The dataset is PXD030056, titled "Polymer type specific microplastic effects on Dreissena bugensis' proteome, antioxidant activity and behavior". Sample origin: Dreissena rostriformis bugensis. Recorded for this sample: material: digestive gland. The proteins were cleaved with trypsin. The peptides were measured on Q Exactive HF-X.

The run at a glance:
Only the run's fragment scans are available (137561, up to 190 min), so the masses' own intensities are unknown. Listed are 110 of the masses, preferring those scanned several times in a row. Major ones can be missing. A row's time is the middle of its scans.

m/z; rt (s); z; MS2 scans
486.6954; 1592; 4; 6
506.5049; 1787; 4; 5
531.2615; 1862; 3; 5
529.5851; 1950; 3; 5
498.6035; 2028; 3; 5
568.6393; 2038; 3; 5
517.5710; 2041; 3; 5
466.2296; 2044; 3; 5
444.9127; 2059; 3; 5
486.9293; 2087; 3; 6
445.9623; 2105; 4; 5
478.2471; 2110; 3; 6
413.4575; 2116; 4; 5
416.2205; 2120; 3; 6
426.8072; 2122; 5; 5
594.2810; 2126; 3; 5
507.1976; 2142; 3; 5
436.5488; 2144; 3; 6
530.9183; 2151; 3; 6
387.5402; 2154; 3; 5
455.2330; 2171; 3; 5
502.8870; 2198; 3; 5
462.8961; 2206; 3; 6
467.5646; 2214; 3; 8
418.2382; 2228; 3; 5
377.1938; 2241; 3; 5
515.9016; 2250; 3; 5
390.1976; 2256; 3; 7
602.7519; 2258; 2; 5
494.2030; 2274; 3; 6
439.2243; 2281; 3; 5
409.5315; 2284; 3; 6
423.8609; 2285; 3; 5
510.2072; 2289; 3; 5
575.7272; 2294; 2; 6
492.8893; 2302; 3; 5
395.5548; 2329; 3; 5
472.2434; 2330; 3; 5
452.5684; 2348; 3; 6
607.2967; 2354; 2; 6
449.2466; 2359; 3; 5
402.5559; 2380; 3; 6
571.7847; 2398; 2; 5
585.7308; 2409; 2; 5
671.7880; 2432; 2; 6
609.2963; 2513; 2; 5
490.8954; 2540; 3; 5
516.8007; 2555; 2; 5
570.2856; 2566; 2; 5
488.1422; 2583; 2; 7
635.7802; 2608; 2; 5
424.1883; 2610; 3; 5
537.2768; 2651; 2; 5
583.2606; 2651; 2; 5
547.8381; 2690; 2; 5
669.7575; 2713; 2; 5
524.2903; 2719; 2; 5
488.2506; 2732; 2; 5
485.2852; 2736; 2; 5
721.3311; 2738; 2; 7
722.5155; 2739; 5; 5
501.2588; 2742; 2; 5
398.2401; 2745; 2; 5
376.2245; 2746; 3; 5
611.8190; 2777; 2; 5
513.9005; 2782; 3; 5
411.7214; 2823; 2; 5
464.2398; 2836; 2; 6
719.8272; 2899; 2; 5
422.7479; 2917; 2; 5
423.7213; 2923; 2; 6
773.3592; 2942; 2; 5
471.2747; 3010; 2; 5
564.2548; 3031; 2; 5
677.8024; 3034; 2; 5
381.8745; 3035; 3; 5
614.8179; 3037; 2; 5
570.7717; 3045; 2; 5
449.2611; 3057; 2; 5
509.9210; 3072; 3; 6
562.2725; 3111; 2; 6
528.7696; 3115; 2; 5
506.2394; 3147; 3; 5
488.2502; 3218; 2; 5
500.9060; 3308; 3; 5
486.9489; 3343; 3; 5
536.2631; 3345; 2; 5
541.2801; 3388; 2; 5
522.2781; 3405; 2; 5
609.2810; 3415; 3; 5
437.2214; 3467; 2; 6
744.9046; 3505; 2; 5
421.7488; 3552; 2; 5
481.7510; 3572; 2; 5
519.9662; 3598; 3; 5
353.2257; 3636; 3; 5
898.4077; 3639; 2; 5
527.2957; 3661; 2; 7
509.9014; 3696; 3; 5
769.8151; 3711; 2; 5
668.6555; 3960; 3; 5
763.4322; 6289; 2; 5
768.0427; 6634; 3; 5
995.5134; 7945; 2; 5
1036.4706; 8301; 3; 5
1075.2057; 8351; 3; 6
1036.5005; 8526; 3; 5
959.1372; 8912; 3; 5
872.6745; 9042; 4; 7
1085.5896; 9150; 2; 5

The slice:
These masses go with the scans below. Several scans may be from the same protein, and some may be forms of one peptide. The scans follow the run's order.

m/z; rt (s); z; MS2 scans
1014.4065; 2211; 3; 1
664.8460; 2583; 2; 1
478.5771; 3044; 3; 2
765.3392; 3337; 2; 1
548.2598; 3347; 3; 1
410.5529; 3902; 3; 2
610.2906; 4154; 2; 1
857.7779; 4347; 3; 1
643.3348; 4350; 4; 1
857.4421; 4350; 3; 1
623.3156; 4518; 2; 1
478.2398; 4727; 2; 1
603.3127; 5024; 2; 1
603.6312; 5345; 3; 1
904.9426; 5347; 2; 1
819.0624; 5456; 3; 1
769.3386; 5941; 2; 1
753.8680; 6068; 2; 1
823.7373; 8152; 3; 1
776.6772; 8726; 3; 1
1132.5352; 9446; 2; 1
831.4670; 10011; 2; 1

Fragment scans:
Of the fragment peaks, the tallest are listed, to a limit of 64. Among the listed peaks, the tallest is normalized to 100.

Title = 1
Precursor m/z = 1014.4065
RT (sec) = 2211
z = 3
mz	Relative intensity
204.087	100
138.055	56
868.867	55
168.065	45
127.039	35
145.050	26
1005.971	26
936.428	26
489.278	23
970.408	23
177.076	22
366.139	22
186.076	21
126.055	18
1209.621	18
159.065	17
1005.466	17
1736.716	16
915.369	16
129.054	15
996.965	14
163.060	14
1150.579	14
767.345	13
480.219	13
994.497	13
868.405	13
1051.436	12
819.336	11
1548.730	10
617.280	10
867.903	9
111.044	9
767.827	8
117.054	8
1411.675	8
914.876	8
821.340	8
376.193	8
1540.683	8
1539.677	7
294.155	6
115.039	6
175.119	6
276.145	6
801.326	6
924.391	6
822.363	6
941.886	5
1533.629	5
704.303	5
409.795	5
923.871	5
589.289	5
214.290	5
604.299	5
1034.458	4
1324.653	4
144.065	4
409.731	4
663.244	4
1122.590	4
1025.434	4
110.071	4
Call: no peptide assigned

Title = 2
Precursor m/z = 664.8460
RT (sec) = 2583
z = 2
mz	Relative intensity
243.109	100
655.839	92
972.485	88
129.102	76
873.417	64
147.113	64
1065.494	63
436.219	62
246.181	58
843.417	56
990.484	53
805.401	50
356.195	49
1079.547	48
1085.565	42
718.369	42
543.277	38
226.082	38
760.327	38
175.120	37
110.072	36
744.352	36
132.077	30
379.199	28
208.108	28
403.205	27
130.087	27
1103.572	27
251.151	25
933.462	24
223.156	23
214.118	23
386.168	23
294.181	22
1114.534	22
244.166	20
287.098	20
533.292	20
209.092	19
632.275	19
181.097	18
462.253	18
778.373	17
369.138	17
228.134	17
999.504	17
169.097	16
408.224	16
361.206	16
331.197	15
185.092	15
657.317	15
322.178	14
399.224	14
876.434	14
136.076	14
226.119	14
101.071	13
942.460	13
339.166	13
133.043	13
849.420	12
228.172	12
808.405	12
Call: QPLGGASGQATDVK
Probability correct: 99%
Source protein: ATP-dependent Clp protease proteolytic subunit (DPMN_105395, A0A9D4HBJ1, Dreissena polymorpha)
Peaks accounted for: 101.071 a1, 129.102 y1-H2O, 130.087 y1-NH3, 147.113 y1, 208.108 b2-H2O, 209.092 b2-NH3, 226.119 b2, 228.134 LGG internal, 228.172 y2-H2O, 246.181 y2, 322.178 b3-NH3, 361.206 y3, 379.199 b4-NH3, 403.205 y8(2+), 436.219 b5-NH3, 462.253 y4, 533.292 y5, 543.277 y12-H2O(2+), 655.839 prec-H2O(2+), 718.369 y7, 778.373 b9-H2O, 805.401 y8, 849.420 b10-H2O, 876.434 y9, 933.462 y10, 972.485 y11-H2O, 990.484 y11, 1065.494 b12-H2O, 1085.565 y12-H2O, 1103.572 y12

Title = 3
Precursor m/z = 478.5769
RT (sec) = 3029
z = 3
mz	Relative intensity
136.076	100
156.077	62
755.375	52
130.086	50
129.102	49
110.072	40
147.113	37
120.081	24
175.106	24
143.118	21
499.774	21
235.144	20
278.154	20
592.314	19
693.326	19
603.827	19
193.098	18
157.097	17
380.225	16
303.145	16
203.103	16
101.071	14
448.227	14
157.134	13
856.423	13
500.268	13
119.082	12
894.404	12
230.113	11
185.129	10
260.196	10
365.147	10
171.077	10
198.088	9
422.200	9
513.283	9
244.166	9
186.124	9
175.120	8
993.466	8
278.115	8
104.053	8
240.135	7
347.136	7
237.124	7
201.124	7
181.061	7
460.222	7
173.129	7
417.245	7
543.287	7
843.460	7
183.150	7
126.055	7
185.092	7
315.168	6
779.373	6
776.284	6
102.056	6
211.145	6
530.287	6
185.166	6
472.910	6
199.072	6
Call: no confident match

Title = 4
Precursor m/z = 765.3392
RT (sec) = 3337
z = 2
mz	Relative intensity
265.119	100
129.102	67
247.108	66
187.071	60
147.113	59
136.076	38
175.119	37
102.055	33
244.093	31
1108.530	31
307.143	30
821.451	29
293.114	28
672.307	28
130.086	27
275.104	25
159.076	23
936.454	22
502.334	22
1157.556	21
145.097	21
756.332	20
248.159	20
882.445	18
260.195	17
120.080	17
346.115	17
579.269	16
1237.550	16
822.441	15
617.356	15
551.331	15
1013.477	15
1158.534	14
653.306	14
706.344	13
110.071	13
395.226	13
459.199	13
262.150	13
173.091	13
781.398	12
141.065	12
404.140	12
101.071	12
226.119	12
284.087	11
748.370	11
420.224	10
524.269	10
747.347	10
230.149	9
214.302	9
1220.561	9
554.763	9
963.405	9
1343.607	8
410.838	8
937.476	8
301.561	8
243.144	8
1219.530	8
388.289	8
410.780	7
Call: GEGEGSMTKEEFTK
Probability correct: 99%
Source protein: PX domain-containing protein (DPMN_098890, A0A9D4R636, Dreissena polymorpha)
Peaks accounted for: 102.055 immonium E, 120.080 immonium F, 129.102 y1-H2O, 130.086 y1-NH3, 147.113 y1, 159.076 a2, 187.071 b2, 230.149 y2-H2O, 244.093 b3, 248.159 y2, 395.226 y3, 524.269 y4, 579.269 y10(2+), 653.306 y5, 672.307 y12(2+), 756.332 prec-H2O(2+), 781.398 y6, 882.445 y7, 1013.477 y8, 1157.556 y10, 1343.607 y12

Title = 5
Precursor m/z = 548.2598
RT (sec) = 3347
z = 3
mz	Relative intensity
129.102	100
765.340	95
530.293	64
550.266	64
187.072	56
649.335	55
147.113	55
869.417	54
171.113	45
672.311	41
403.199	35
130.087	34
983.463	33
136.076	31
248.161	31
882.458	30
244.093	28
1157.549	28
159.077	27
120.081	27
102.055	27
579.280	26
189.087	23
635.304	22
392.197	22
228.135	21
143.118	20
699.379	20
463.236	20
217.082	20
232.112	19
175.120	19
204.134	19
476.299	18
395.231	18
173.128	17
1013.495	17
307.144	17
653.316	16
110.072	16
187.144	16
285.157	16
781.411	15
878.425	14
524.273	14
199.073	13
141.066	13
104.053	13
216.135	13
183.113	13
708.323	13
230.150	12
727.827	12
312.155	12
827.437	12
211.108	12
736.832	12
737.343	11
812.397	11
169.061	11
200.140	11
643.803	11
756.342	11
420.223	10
Against scan 4, this peptide measures about 113.09 Da heavier. The peaks in common include scan 4's y4, y5, y6, y7, y8, y10, y10(2+) and y12(2+).
Call: LGEGEGSMTKEEFTK
Probability correct: 99%
Source protein: PX domain-containing protein (DPMN_098890, A0A9D4R636, Dreissena polymorpha)
Peaks accounted for: 102.055 immonium E, 104.053 immonium M, 120.081 immonium F, 129.102 y1-H2O, 130.087 y1-NH3, 143.118 a2, 147.113 y1, 171.113 b2, 230.150 y2-H2O, 244.093 GEG internal, 248.161 y2, 395.231 y3, 524.273 y4, 579.280 y10(2+), 635.304 y5-H2O, 643.803 y11(2+), 653.316 y5, 672.311 y12(2+), 727.827 y13-H2O(2+), 736.832 y13(2+), 756.342 y14-H2O(2+), 765.340 y14(2+), 781.411 y6, 882.458 y7, 1013.495 y8, 1157.549 y10
Probable co-eluting peptide: INGYVSAGMGK [z=2] - 204.134 y2, 228.135 b2, 285.157 b3, 392.197 y4, 463.236 y5, 550.266 y6, 649.335 y7, 812.397 y8, 869.417 y9, 983.463 y10

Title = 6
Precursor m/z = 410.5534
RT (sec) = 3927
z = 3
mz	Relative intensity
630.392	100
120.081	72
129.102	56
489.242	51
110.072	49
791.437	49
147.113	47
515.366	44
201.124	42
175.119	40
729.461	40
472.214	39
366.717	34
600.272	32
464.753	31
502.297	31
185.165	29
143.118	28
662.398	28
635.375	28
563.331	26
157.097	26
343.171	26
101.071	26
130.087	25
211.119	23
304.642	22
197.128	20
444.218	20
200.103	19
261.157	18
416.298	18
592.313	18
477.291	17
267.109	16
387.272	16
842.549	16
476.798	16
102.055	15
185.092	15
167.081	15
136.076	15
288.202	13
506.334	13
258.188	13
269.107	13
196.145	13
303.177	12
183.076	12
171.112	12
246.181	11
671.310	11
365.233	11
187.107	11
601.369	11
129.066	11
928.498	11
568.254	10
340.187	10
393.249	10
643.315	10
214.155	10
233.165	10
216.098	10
Call: VAMHEVFLQR
Probability correct: 99%
Source protein: PX domain-containing protein (DPMN_098890, A0A9D4R636, Dreissena polymorpha)
Peaks accounted for: 101.071 immonium Q, 102.055 immonium E, 110.072 immonium H, 120.081 immonium F, 143.118 a2, 171.112 b2, 175.119 y1, 303.177 y2, 464.753 y7(2+), 563.331 y4, 568.254 b5, 662.398 y5, 791.437 y6, 928.498 y7

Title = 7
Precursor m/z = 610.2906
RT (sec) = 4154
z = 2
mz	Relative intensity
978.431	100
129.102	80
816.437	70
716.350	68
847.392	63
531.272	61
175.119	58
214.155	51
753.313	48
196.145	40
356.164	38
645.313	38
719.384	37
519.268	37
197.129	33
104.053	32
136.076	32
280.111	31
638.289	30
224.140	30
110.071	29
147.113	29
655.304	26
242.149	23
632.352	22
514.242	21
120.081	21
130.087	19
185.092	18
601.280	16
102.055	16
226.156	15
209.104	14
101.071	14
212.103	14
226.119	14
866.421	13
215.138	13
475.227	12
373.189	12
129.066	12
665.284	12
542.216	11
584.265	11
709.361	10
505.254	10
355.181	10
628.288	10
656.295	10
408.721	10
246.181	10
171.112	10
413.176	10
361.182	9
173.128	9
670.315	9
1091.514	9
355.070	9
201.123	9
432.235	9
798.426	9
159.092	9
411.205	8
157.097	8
Call: QLMMANPQMR
Probability correct: 99%
Source protein: Ubiquilin (DPMN_143513, A0A9D4GGE4, Dreissena polymorpha)
Peaks accounted for: 101.071 a1, 104.053 immonium M, 175.119 y1, 212.103 NP internal, 214.155 a2, 224.140 b2-H2O, 226.119 PQ internal, 242.149 b2, 355.181 b3-H2O, 356.164 b3-NH3, 373.189 b3, 514.242 y4-NH3, 531.272 y4, 601.280 prec-H2O(2+), 628.288 y5-NH3, 645.313 y5, 716.350 y6, 847.392 y7, 978.431 y8, 1091.514 y9

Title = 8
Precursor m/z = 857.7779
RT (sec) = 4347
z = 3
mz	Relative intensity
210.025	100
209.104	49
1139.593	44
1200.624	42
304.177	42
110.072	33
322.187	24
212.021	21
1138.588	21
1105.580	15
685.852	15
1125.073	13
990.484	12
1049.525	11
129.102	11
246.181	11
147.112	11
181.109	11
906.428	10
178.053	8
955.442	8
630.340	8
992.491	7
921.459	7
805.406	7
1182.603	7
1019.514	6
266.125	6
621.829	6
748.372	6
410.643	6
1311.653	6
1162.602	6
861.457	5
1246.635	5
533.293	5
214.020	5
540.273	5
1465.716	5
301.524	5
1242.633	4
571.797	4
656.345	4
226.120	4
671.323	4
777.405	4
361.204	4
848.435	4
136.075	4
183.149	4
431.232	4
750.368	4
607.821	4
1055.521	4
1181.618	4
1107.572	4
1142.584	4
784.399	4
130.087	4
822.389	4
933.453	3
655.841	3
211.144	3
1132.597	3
Call: HALPNSQIMLHQPLGGASGQATDVK picked at isotope +1
Probability correct: 99%
Source protein: ATP-dependent Clp protease proteolytic subunit (DPMN_105395, A0A9D4HBJ1, Dreissena polymorpha)
Peaks accounted for: 110.072 immonium H, 129.102 y1-H2O, 130.087 y1-NH3, 147.112 y1, 181.109 y3(2+), 183.149 LP-CO internal, 209.104 b2, 211.144 LP internal, 226.120 QP internal, 246.181 y2, 266.125 HQ internal, 304.177 b3-H2O, 322.187 b3, 361.204 y3, 431.232 b8(2+), 540.273 PNSQI internal, 621.829 b11(2+), 655.841 y14-H2O(2+), 656.345 y14-H2O(2+) iso1, 685.852 b12(2+), 748.372 b7, 805.406 y8, 861.457 b8, 933.453 y10, 990.484 y11, 992.491 b9, 1019.514 b20(2+), 1105.580 b10, 1125.073 y22(2+), 1181.618 y23(2+), 1182.603 y13-H2O, 1200.624 y13, 1242.633 b11, 1311.653 y14-NH3, 1465.716 y15

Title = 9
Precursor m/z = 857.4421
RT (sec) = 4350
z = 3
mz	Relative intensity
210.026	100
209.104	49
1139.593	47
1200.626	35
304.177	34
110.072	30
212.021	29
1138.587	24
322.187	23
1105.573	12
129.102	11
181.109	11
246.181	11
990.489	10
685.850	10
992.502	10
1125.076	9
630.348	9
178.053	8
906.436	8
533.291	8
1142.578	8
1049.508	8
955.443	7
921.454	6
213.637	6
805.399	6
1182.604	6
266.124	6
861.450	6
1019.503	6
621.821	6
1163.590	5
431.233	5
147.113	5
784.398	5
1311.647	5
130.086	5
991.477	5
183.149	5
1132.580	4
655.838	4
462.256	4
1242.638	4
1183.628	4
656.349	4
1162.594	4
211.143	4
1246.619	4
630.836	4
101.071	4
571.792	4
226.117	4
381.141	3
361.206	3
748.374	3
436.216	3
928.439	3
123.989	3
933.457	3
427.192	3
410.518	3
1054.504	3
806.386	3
Compared with scan 2, this peptide measures about 1241.63 Da heavier. Recurring here: that scan's y1, y2, y3, y4, y8, y10 and y11.
Call: HALPNSQIMLHQPLGGASGQATDVK
Probability correct: 99%
Source protein: ATP-dependent Clp protease proteolytic subunit (DPMN_105395, A0A9D4HBJ1, Dreissena polymorpha)
Peaks accounted for: 101.071 immonium Q, 110.072 immonium H, 129.102 y1-H2O, 130.086 y1-NH3, 147.113 y1, 181.109 y3(2+), 183.149 LP-CO internal, 209.104 b2, 211.143 LP internal, 226.117 QP internal, 246.181 y2, 266.124 HQ internal, 304.177 b3-H2O, 322.187 b3, 361.206 y3, 427.192 PNSQ internal, 431.233 b8(2+), 462.256 y4, 533.291 b5, 621.821 b11(2+), 655.838 y14-H2O(2+), 685.850 b12(2+), 748.374 b7, 805.399 y8, 861.450 b8, 933.457 y10, 990.489 y11, 992.502 b9, 1019.503 b20(2+), 1105.573 b10, 1125.076 y22(2+), 1182.604 y13-H2O, 1200.626 y13, 1242.638 b11, 1311.647 y14-NH3

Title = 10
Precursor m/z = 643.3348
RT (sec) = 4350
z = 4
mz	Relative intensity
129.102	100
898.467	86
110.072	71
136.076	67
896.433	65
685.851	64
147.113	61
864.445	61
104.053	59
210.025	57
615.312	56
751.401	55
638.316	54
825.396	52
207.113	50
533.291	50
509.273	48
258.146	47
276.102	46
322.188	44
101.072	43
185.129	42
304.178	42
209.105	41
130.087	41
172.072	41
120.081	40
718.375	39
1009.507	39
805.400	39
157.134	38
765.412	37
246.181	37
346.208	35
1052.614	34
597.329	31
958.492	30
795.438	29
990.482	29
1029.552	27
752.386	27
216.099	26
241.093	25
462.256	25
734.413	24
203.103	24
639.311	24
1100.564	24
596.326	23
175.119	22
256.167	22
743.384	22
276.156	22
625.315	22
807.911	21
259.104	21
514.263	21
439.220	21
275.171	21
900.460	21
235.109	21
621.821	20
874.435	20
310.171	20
Same neutral mass as scan 9, in a different charge state and at about the same time. The peaks in common include scan 9's b5, b11(2+), b12(2+), y1, y2, y4, y8 and y11.
Call: HALPNSQIMLHQPLGGASGQATDVK
Probability correct: 90%
Source protein: ATP-dependent Clp protease proteolytic subunit (DPMN_105395, A0A9D4HBJ1, Dreissena polymorpha)
Peaks accounted for: 101.072 immonium Q, 104.053 immonium M, 110.072 immonium H, 129.102 y1-H2O, 130.087 y1-NH3, 147.113 y1, 209.105 b2, 216.099 GAS internal, 246.181 y2, 258.146 y5-H2O(2+), 304.178 b3-H2O, 322.188 b3, 462.256 y4, 533.291 b5, 621.821 b11(2+), 685.851 b12(2+), 718.375 y7, 805.400 y8, 990.482 y11

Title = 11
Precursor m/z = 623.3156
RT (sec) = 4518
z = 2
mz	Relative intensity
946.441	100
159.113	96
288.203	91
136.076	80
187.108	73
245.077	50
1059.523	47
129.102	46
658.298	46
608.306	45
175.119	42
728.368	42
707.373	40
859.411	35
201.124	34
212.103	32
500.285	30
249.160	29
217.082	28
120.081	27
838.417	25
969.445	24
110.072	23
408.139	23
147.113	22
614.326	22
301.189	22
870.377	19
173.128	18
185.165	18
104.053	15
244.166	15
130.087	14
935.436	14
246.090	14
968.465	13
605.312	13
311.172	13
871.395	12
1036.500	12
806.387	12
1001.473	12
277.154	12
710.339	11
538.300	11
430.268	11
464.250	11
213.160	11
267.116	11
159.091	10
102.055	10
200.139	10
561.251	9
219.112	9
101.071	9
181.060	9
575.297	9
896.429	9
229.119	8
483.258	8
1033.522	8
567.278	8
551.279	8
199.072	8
Call: SVLSMNNPDIR
Probability correct: 99%
Source protein: Beta-lactamase-related domain-containing protein (DPMN_008108, A0A9D4MX42, Dreissena polymorpha)
Peaks accounted for: 104.053 immonium M, 159.113 a2, 175.119 y1, 187.108 b2, 288.203 y2, 483.258 y4-NH3, 500.285 y4, 614.326 y5, 728.368 y6, 859.411 y7, 946.441 y8, 1059.523 y9

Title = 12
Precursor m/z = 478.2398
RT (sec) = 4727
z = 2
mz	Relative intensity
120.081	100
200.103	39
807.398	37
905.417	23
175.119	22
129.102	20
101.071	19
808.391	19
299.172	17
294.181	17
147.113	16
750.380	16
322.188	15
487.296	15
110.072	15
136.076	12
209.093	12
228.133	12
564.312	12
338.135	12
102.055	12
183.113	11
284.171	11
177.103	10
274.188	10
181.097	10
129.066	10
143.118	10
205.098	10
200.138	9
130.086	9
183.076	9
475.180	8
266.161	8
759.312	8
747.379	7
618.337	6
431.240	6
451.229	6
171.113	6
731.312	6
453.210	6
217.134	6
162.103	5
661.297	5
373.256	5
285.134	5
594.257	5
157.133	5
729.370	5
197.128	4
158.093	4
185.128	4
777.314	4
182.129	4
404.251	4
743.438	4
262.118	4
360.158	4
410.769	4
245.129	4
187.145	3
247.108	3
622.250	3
Call: [-17.0265]-QPEMNVVR
Probability correct: 90%
Source protein: PX domain-containing protein (DPMN_098890, A0A9D4R636, Dreissena polymorpha)
Peaks accounted for: 101.071 immonium Q, 102.055 immonium E, 158.093 y1-NH3, 175.119 y1, 181.097 a2, 209.093 b2, 274.188 y2, 338.135 b3, 373.256 y3, 487.296 y4, 618.337 y5, 729.370 y6-H2O, 747.379 y6
Probable co-eluting peptide: GAVAQVPFDDFHK [z=3] - 129.066 b2, 147.113 y1, 228.133 b3, 284.171 y2, 299.172 b4, 431.240 y3, 661.297 y5, 905.417 y7

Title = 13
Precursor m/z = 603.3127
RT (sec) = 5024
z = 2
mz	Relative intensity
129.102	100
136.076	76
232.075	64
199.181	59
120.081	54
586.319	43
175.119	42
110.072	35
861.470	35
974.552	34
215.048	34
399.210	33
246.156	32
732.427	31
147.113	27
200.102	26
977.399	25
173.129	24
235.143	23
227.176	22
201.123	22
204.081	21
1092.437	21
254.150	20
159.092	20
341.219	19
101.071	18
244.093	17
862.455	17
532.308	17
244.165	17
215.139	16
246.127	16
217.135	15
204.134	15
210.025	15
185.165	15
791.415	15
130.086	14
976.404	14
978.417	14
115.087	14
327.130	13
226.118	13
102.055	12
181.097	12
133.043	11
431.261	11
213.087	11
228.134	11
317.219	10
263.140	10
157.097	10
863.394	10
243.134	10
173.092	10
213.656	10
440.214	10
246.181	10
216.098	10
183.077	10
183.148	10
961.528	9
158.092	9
Call: AC[+57.0215]LESLTNLGK
Probability correct: 99%
Source protein: Uncharacterized protein (DPMN_029014, A0A9D4REV8, Dreissena polymorpha)
Peaks accounted for: 102.055 immonium E, 129.102 y1-H2O, 130.086 y1-NH3, 133.043 immonium C(cam), 147.113 y1, 204.081 a2, 204.134 y2, 232.075 b2, 317.219 y3, 431.261 y4, 532.308 y5, 732.427 y7, 861.470 y8, 974.552 y9

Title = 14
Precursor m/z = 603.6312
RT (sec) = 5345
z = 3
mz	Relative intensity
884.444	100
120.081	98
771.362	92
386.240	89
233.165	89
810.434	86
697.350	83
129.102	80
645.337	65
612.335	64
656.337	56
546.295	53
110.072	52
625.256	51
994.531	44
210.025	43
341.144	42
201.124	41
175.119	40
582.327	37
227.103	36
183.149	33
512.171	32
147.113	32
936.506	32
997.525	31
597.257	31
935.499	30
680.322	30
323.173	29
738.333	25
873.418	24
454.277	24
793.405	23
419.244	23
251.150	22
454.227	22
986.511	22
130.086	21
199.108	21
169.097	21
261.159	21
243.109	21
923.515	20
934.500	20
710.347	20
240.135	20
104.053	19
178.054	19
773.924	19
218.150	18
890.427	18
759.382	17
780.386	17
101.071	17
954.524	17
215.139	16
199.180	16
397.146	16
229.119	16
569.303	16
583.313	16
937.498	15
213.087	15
Call: NPEITHMLNNPELMR
Probability correct: 99%
Source protein: Ubiquilin (DPMN_143513, A0A9D4GGE4, Dreissena polymorpha)
Peaks accounted for: 104.053 immonium M, 110.072 immonium H, 175.119 y1, 323.173 y5(2+), 341.144 b3, 419.244 y3, 454.227 b4, 645.337 y5, 759.382 y6, 873.418 y7, 986.511 y8

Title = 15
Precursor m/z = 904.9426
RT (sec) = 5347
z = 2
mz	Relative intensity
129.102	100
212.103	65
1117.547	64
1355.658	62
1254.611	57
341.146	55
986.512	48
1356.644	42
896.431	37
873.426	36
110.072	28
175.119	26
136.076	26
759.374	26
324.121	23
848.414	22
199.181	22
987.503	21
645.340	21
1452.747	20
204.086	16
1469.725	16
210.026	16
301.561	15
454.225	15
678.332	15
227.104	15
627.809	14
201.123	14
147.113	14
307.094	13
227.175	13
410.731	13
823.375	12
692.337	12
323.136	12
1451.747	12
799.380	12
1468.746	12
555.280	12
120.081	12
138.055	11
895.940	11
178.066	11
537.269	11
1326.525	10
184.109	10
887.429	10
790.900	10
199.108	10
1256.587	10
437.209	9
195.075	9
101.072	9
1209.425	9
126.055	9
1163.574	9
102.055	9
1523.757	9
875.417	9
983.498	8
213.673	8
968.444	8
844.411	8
The same neutral mass as scan 14, in a different charge state and at about the same time. Recurring here: scan 14's b3, b4, y1, y5, y6, y7 and y8.
Call: NPEITHMLNNPELMR
Probability correct: 99%
Source protein: Ubiquilin (DPMN_143513, A0A9D4GGE4, Dreissena polymorpha)
Peaks accounted for: 102.055 immonium E, 110.072 immonium H, 175.119 y1, 184.109 a2, 195.075 b2-NH3, 199.108 PE-CO internal, 212.103 b2, 227.104 PE internal, 323.136 b3-H2O, 324.121 b3-NH3, 341.146 b3, 454.225 b4, 537.269 b5-H2O, 555.280 b5, 627.809 y10(2+), 645.340 y5, 678.332 y11(2+), 692.337 b6, 759.374 y6, 823.375 b7, 873.426 y7, 895.940 prec-H2O(2+), 896.431 prec-NH3(2+), 986.512 y8, 1117.547 y9, 1254.611 y10, 1355.658 y11, 1468.746 y12

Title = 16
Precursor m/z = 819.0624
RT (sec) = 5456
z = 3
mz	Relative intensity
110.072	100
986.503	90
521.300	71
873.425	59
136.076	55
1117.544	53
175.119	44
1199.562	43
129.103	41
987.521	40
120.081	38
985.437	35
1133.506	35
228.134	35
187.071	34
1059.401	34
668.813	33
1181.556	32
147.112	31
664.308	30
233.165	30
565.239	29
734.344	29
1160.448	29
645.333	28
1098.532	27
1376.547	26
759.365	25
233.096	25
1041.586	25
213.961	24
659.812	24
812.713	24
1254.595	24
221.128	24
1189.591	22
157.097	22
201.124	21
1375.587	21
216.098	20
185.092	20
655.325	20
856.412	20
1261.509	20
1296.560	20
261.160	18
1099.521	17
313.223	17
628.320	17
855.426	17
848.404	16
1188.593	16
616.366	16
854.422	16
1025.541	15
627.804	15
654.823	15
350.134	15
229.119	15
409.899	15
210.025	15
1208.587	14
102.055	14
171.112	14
Call: EVMERNPEITHMLNNPELMR picked at isotope +2
Probability correct: 99%
Source protein: Ubiquilin (DPMN_143513, A0A9D4GGE4, Dreissena polymorpha)
Peaks accounted for: 102.055 a1, 110.072 immonium H, 175.119 y1, 201.124 a2, 228.134 LN internal, 229.119 b2, 627.804 y10(2+), 628.320 y5-NH3, 645.333 y5, 659.812 b11-H2O(2+), 668.813 b11(2+), 734.344 b12(2+), 812.713 prec-NH3(3+), 855.426 y7-H2O, 856.412 b7, 873.425 y7, 985.437 b8, 986.503 y8, 1098.532 b9, 1099.521 y9-H2O, 1117.544 y9, 1181.556 b10-H2O, 1199.562 b10, 1254.595 y10

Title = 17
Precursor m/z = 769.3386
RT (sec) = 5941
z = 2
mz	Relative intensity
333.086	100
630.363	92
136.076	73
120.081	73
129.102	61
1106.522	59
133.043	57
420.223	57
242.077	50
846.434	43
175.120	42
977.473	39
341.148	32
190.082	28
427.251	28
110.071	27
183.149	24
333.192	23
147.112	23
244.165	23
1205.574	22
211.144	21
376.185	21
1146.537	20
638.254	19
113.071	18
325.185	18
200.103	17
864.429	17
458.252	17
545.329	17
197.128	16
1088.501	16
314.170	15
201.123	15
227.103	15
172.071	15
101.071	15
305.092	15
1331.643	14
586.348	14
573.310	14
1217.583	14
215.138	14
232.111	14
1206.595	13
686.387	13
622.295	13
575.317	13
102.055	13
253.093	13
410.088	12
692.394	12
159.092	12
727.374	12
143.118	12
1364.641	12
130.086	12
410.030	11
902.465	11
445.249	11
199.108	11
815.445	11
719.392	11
Call: DGC[+57.0215]VEMSEPISWK
Probability correct: 99%
Source protein: Uncharacterized protein (DPMN_029014, A0A9D4REV8, Dreissena polymorpha)
Peaks accounted for: 102.055 immonium E, 129.102 y1-H2O, 130.086 y1-NH3, 133.043 immonium C(cam), 147.112 y1, 159.092 immonium W, 305.092 a3, 333.086 b3, 333.192 y2, 420.223 y3, 630.363 y5, 846.434 y7, 977.473 y8, 1088.501 y9-H2O, 1106.522 y9, 1205.574 y10

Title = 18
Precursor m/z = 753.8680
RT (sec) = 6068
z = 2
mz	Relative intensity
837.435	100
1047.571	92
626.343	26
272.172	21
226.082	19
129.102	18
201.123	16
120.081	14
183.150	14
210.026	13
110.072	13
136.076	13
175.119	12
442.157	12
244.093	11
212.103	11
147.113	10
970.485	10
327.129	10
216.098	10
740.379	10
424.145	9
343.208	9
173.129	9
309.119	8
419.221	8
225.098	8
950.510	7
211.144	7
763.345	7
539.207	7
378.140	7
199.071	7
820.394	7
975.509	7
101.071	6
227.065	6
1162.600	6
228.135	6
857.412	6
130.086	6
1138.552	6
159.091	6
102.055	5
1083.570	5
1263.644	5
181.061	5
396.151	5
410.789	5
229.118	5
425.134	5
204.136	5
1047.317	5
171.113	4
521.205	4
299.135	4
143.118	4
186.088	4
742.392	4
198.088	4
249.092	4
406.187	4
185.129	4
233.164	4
Call: ENTDPLPNPWAPR
Probability correct: 99%
Source protein: Ubiquilin (DPMN_143513, A0A9D4GGE4, Dreissena polymorpha)
Peaks accounted for: 102.055 a1, 159.091 immonium W, 175.119 y1, 183.150 PL-CO internal, 211.144 PL internal, 212.103 PN internal, 216.098 a2, 226.082 b2-H2O, 227.065 b2-NH3, 244.093 b2, 272.172 y2, 327.129 b3-H2O, 343.208 y3, 419.221 y7(2+), 442.157 b4-H2O, 539.207 b5-H2O, 626.343 y5, 740.379 y6, 837.435 y7, 950.510 y8, 1047.571 y9, 1162.600 y10, 1263.644 y11

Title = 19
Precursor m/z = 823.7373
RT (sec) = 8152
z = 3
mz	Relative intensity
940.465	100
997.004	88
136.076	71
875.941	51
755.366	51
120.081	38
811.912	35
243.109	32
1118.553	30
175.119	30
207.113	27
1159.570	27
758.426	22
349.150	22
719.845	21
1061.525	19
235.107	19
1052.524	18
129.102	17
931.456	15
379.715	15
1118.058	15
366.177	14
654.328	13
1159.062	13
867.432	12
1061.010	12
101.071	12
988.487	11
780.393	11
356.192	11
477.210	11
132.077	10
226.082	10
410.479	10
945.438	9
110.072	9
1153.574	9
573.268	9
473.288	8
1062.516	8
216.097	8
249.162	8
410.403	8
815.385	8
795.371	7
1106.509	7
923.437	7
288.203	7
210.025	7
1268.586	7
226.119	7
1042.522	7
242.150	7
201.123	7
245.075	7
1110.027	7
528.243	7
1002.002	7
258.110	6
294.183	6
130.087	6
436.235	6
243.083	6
Call: YANQLEQLAMMGFVDREANIR
Probability correct: 99%
Source protein: Ubiquilin (DPMN_143513, A0A9D4GGE4, Dreissena polymorpha)
Peaks accounted for: 101.071 immonium Q, 120.081 immonium F, 136.076 immonium Y, 175.119 y1, 207.113 a2, 235.107 b2, 242.150 QL internal, 243.109 NQ internal, 258.110 EQ internal, 288.203 y2, 349.150 b3, 356.192 NQL internal, 379.715 y6(2+), 473.288 y4, 477.210 b4, 573.268 b5-NH3, 654.328 y11(2+), 719.845 y12(2+), 755.366 y13(2+), 758.426 y6, 811.912 y14(2+), 867.432 y15-NH3(2+), 875.941 y15(2+), 931.456 y16-H2O(2+), 940.465 y16(2+), 988.487 y17-NH3(2+), 997.004 y17(2+), 1052.524 y18-NH3(2+), 1118.058 y19(2+), 1118.553 y19(2+) iso1, 1153.574 y20(2+)

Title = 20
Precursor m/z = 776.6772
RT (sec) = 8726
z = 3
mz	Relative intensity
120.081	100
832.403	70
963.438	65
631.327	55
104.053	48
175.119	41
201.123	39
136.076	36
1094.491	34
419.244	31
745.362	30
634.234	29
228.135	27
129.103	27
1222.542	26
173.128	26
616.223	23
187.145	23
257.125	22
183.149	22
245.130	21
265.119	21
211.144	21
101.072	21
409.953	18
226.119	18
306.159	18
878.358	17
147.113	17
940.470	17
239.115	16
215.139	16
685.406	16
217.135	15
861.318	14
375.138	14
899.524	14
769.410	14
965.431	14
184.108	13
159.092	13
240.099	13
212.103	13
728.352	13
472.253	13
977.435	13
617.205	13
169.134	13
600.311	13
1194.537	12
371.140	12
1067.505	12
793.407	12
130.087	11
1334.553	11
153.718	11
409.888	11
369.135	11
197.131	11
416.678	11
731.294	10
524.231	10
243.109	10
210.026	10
Call: QMMENPFVQQMMSNPDIMR picked at isotope +1
Probability correct: 98%
Source protein: Ubiquilin (DPMN_143513, A0A9D4GGE4, Dreissena polymorpha)
Peaks accounted for: 101.072 a1, 104.053 immonium M, 120.081 immonium F, 175.119 y1, 184.108 NP-CO internal, 212.103 NP internal, 217.135 PF-CO internal, 228.135 VQ internal, 245.130 PF internal, 257.125 QQ internal, 306.159 y2, 375.138 MEN internal, 419.244 y3, 616.223 b5-H2O, 617.205 b5-NH3, 631.327 y5, 634.234 b5, 728.352 y6-NH3, 731.294 b6, 745.362 y6, 832.403 y7, 861.318 b7-NH3, 878.358 b7, 963.438 y8, 977.435 b8, 1094.491 y9, 1222.542 y10

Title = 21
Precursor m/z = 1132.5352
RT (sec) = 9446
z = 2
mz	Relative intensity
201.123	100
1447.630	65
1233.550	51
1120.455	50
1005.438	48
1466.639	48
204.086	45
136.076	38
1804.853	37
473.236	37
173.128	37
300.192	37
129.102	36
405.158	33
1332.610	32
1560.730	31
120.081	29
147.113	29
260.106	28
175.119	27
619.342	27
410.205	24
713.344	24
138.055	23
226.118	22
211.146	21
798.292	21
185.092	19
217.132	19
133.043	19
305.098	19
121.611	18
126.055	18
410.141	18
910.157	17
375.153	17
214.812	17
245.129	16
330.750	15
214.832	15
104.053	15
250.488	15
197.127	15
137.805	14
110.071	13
Call: TVVC[+57.0215]PFIDVIDYENFNYR
Probability correct: 99%
Source protein: Polypeptide N-acetylgalactosaminyltransferase (DPMN_109929, A0A9D4KB57, Dreissena polymorpha)
Peaks accounted for: 120.081 immonium F, 133.043 immonium C(cam), 136.076 immonium Y, 173.128 a2, 175.119 y1, 201.123 b2, 217.132 PF-CO internal, 245.129 PF internal, 260.106 VC[+57.0215] internal, 300.192 b3, 405.158 C[+57.0215]PF internal, 473.236 PFID internal, 713.344 y5, 1005.438 y7, 1120.455 y8, 1233.550 y9, 1332.610 y10, 1447.630 y11, 1560.730 y12, 1804.853 y14

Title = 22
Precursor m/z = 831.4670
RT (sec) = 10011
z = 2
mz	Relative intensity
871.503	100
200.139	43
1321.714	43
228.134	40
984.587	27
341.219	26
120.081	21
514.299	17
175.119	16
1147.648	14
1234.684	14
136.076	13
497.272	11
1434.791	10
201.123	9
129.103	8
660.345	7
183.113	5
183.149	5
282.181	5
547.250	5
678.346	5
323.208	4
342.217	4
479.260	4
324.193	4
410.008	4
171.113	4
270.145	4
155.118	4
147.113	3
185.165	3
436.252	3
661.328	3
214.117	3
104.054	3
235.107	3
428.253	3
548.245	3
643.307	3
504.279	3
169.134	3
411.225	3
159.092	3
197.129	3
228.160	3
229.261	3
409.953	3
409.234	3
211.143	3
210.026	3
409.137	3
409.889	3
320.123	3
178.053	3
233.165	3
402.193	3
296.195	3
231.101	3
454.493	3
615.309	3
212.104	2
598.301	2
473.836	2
Call: NLISSYIPFLPLER
Probability correct: 99%
Source protein: AAA+ ATPase domain-containing protein (DPMN_114583, A0A9D4QSZ5, Dreissena polymorpha)
Peaks accounted for: 120.081 immonium F, 136.076 immonium Y, 175.119 y1, 183.113 IS-H2O internal, 183.149 IP-CO internal, 200.139 a2, 201.123 IS internal, 211.143 IP internal, 228.134 b2, 323.208 b3-H2O, 324.193 b3-NH3, 341.219 b3, 411.225 b4-NH3, 428.253 b4, 436.252 y7(2+), 497.272 b5-H2O, 514.299 y4, 678.346 b6, 871.503 y7, 984.587 y8, 1147.648 y9, 1234.684 y10, 1321.714 y11, 1434.791 y12

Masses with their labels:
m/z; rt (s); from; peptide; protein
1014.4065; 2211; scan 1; unknown; -
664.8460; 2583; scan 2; QPLGGASGQATDVK; ATP-dependent Clp protease proteolytic subunit (A0A9D4HBJ1)
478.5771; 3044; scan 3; unknown; -
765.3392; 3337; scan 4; GEGEGSMTKEEFTK; PX domain-containing protein (A0A9D4R636)
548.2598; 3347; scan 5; LGEGEGSMTKEEFTK; PX domain-containing protein (A0A9D4R636)
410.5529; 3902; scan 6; VAMHEVFLQR; PX domain-containing protein (A0A9D4R636)
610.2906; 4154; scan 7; QLMMANPQMR; Ubiquilin (A0A9D4GGE4)
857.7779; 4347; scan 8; HALPNSQIMLHQPLGGASGQATDVK picked at isotope +1; ATP-dependent Clp protease proteolytic subunit (A0A9D4HBJ1)
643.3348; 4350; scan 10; HALPNSQIMLHQPLGGASGQATDVK; ATP-dependent Clp protease proteolytic subunit (A0A9D4HBJ1)
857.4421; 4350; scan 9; HALPNSQIMLHQPLGGASGQATDVK; ATP-dependent Clp protease proteolytic subunit (A0A9D4HBJ1)
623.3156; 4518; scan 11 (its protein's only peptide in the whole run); SVLSMNNPDIR; Beta-lactamase-related domain-containing protein (A0A9D4MX42) (rests on one peptide)
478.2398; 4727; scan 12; [-17.0265]-QPEMNVVR; PX domain-containing protein (A0A9D4R636)
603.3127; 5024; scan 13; AC[+57.0215]LESLTNLGK; Uncharacterized protein (A0A9D4REV8)
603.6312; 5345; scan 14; NPEITHMLNNPELMR; Ubiquilin (A0A9D4GGE4)
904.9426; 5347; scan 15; NPEITHMLNNPELMR; Ubiquilin (A0A9D4GGE4)
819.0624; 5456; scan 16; EVMERNPEITHMLNNPELMR picked at isotope +2; Ubiquilin (A0A9D4GGE4)
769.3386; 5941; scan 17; DGC[+57.0215]VEMSEPISWK; Uncharacterized protein (A0A9D4REV8)
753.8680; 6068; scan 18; ENTDPLPNPWAPR; Ubiquilin (A0A9D4GGE4)
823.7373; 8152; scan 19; YANQLEQLAMMGFVDREANIR; Ubiquilin (A0A9D4GGE4)
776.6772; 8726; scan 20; QMMENPFVQQMMSNPDIMR picked at isotope +1; Ubiquilin (A0A9D4GGE4)
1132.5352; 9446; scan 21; TVVC[+57.0215]PFIDVIDYENFNYR; Polypeptide N-acetylgalactosaminyltransferase (A0A9D4KB57)
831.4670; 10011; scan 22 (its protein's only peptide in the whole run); NLISSYIPFLPLER; AAA+ ATPase domain-containing protein (A0A9D4QSZ5) (rests on one peptide)

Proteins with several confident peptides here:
- Scans 2, 8, 9 and 10: 2 peptides of ATP-dependent Clp protease proteolytic subunit (DPMN_105395, A0A9D4HBJ1, Dreissena polymorpha). These scans cover residues 144-168 of its 232 residues.
- Scans 4, 5, 6 and 12: 4 peptides of PX domain-containing protein (DPMN_098890, A0A9D4R636, Dreissena polymorpha). These scans cover residues 32-39, 81-95 and 112-121 of its 162 residues.
- Scans 7, 14, 15, 16, 18, 19 and 20: 6 peptides of Ubiquilin (DPMN_143513, A0A9D4GGE4, Dreissena polymorpha). These scans cover residues 26-74, 150-162 and 392-412 of its 436 residues.
- Scans 13 and 17: 2 peptides of Uncharacterized protein (DPMN_029014, A0A9D4REV8, Dreissena polymorpha). These scans cover residues 272-282 and 478-490 of its 711 residues.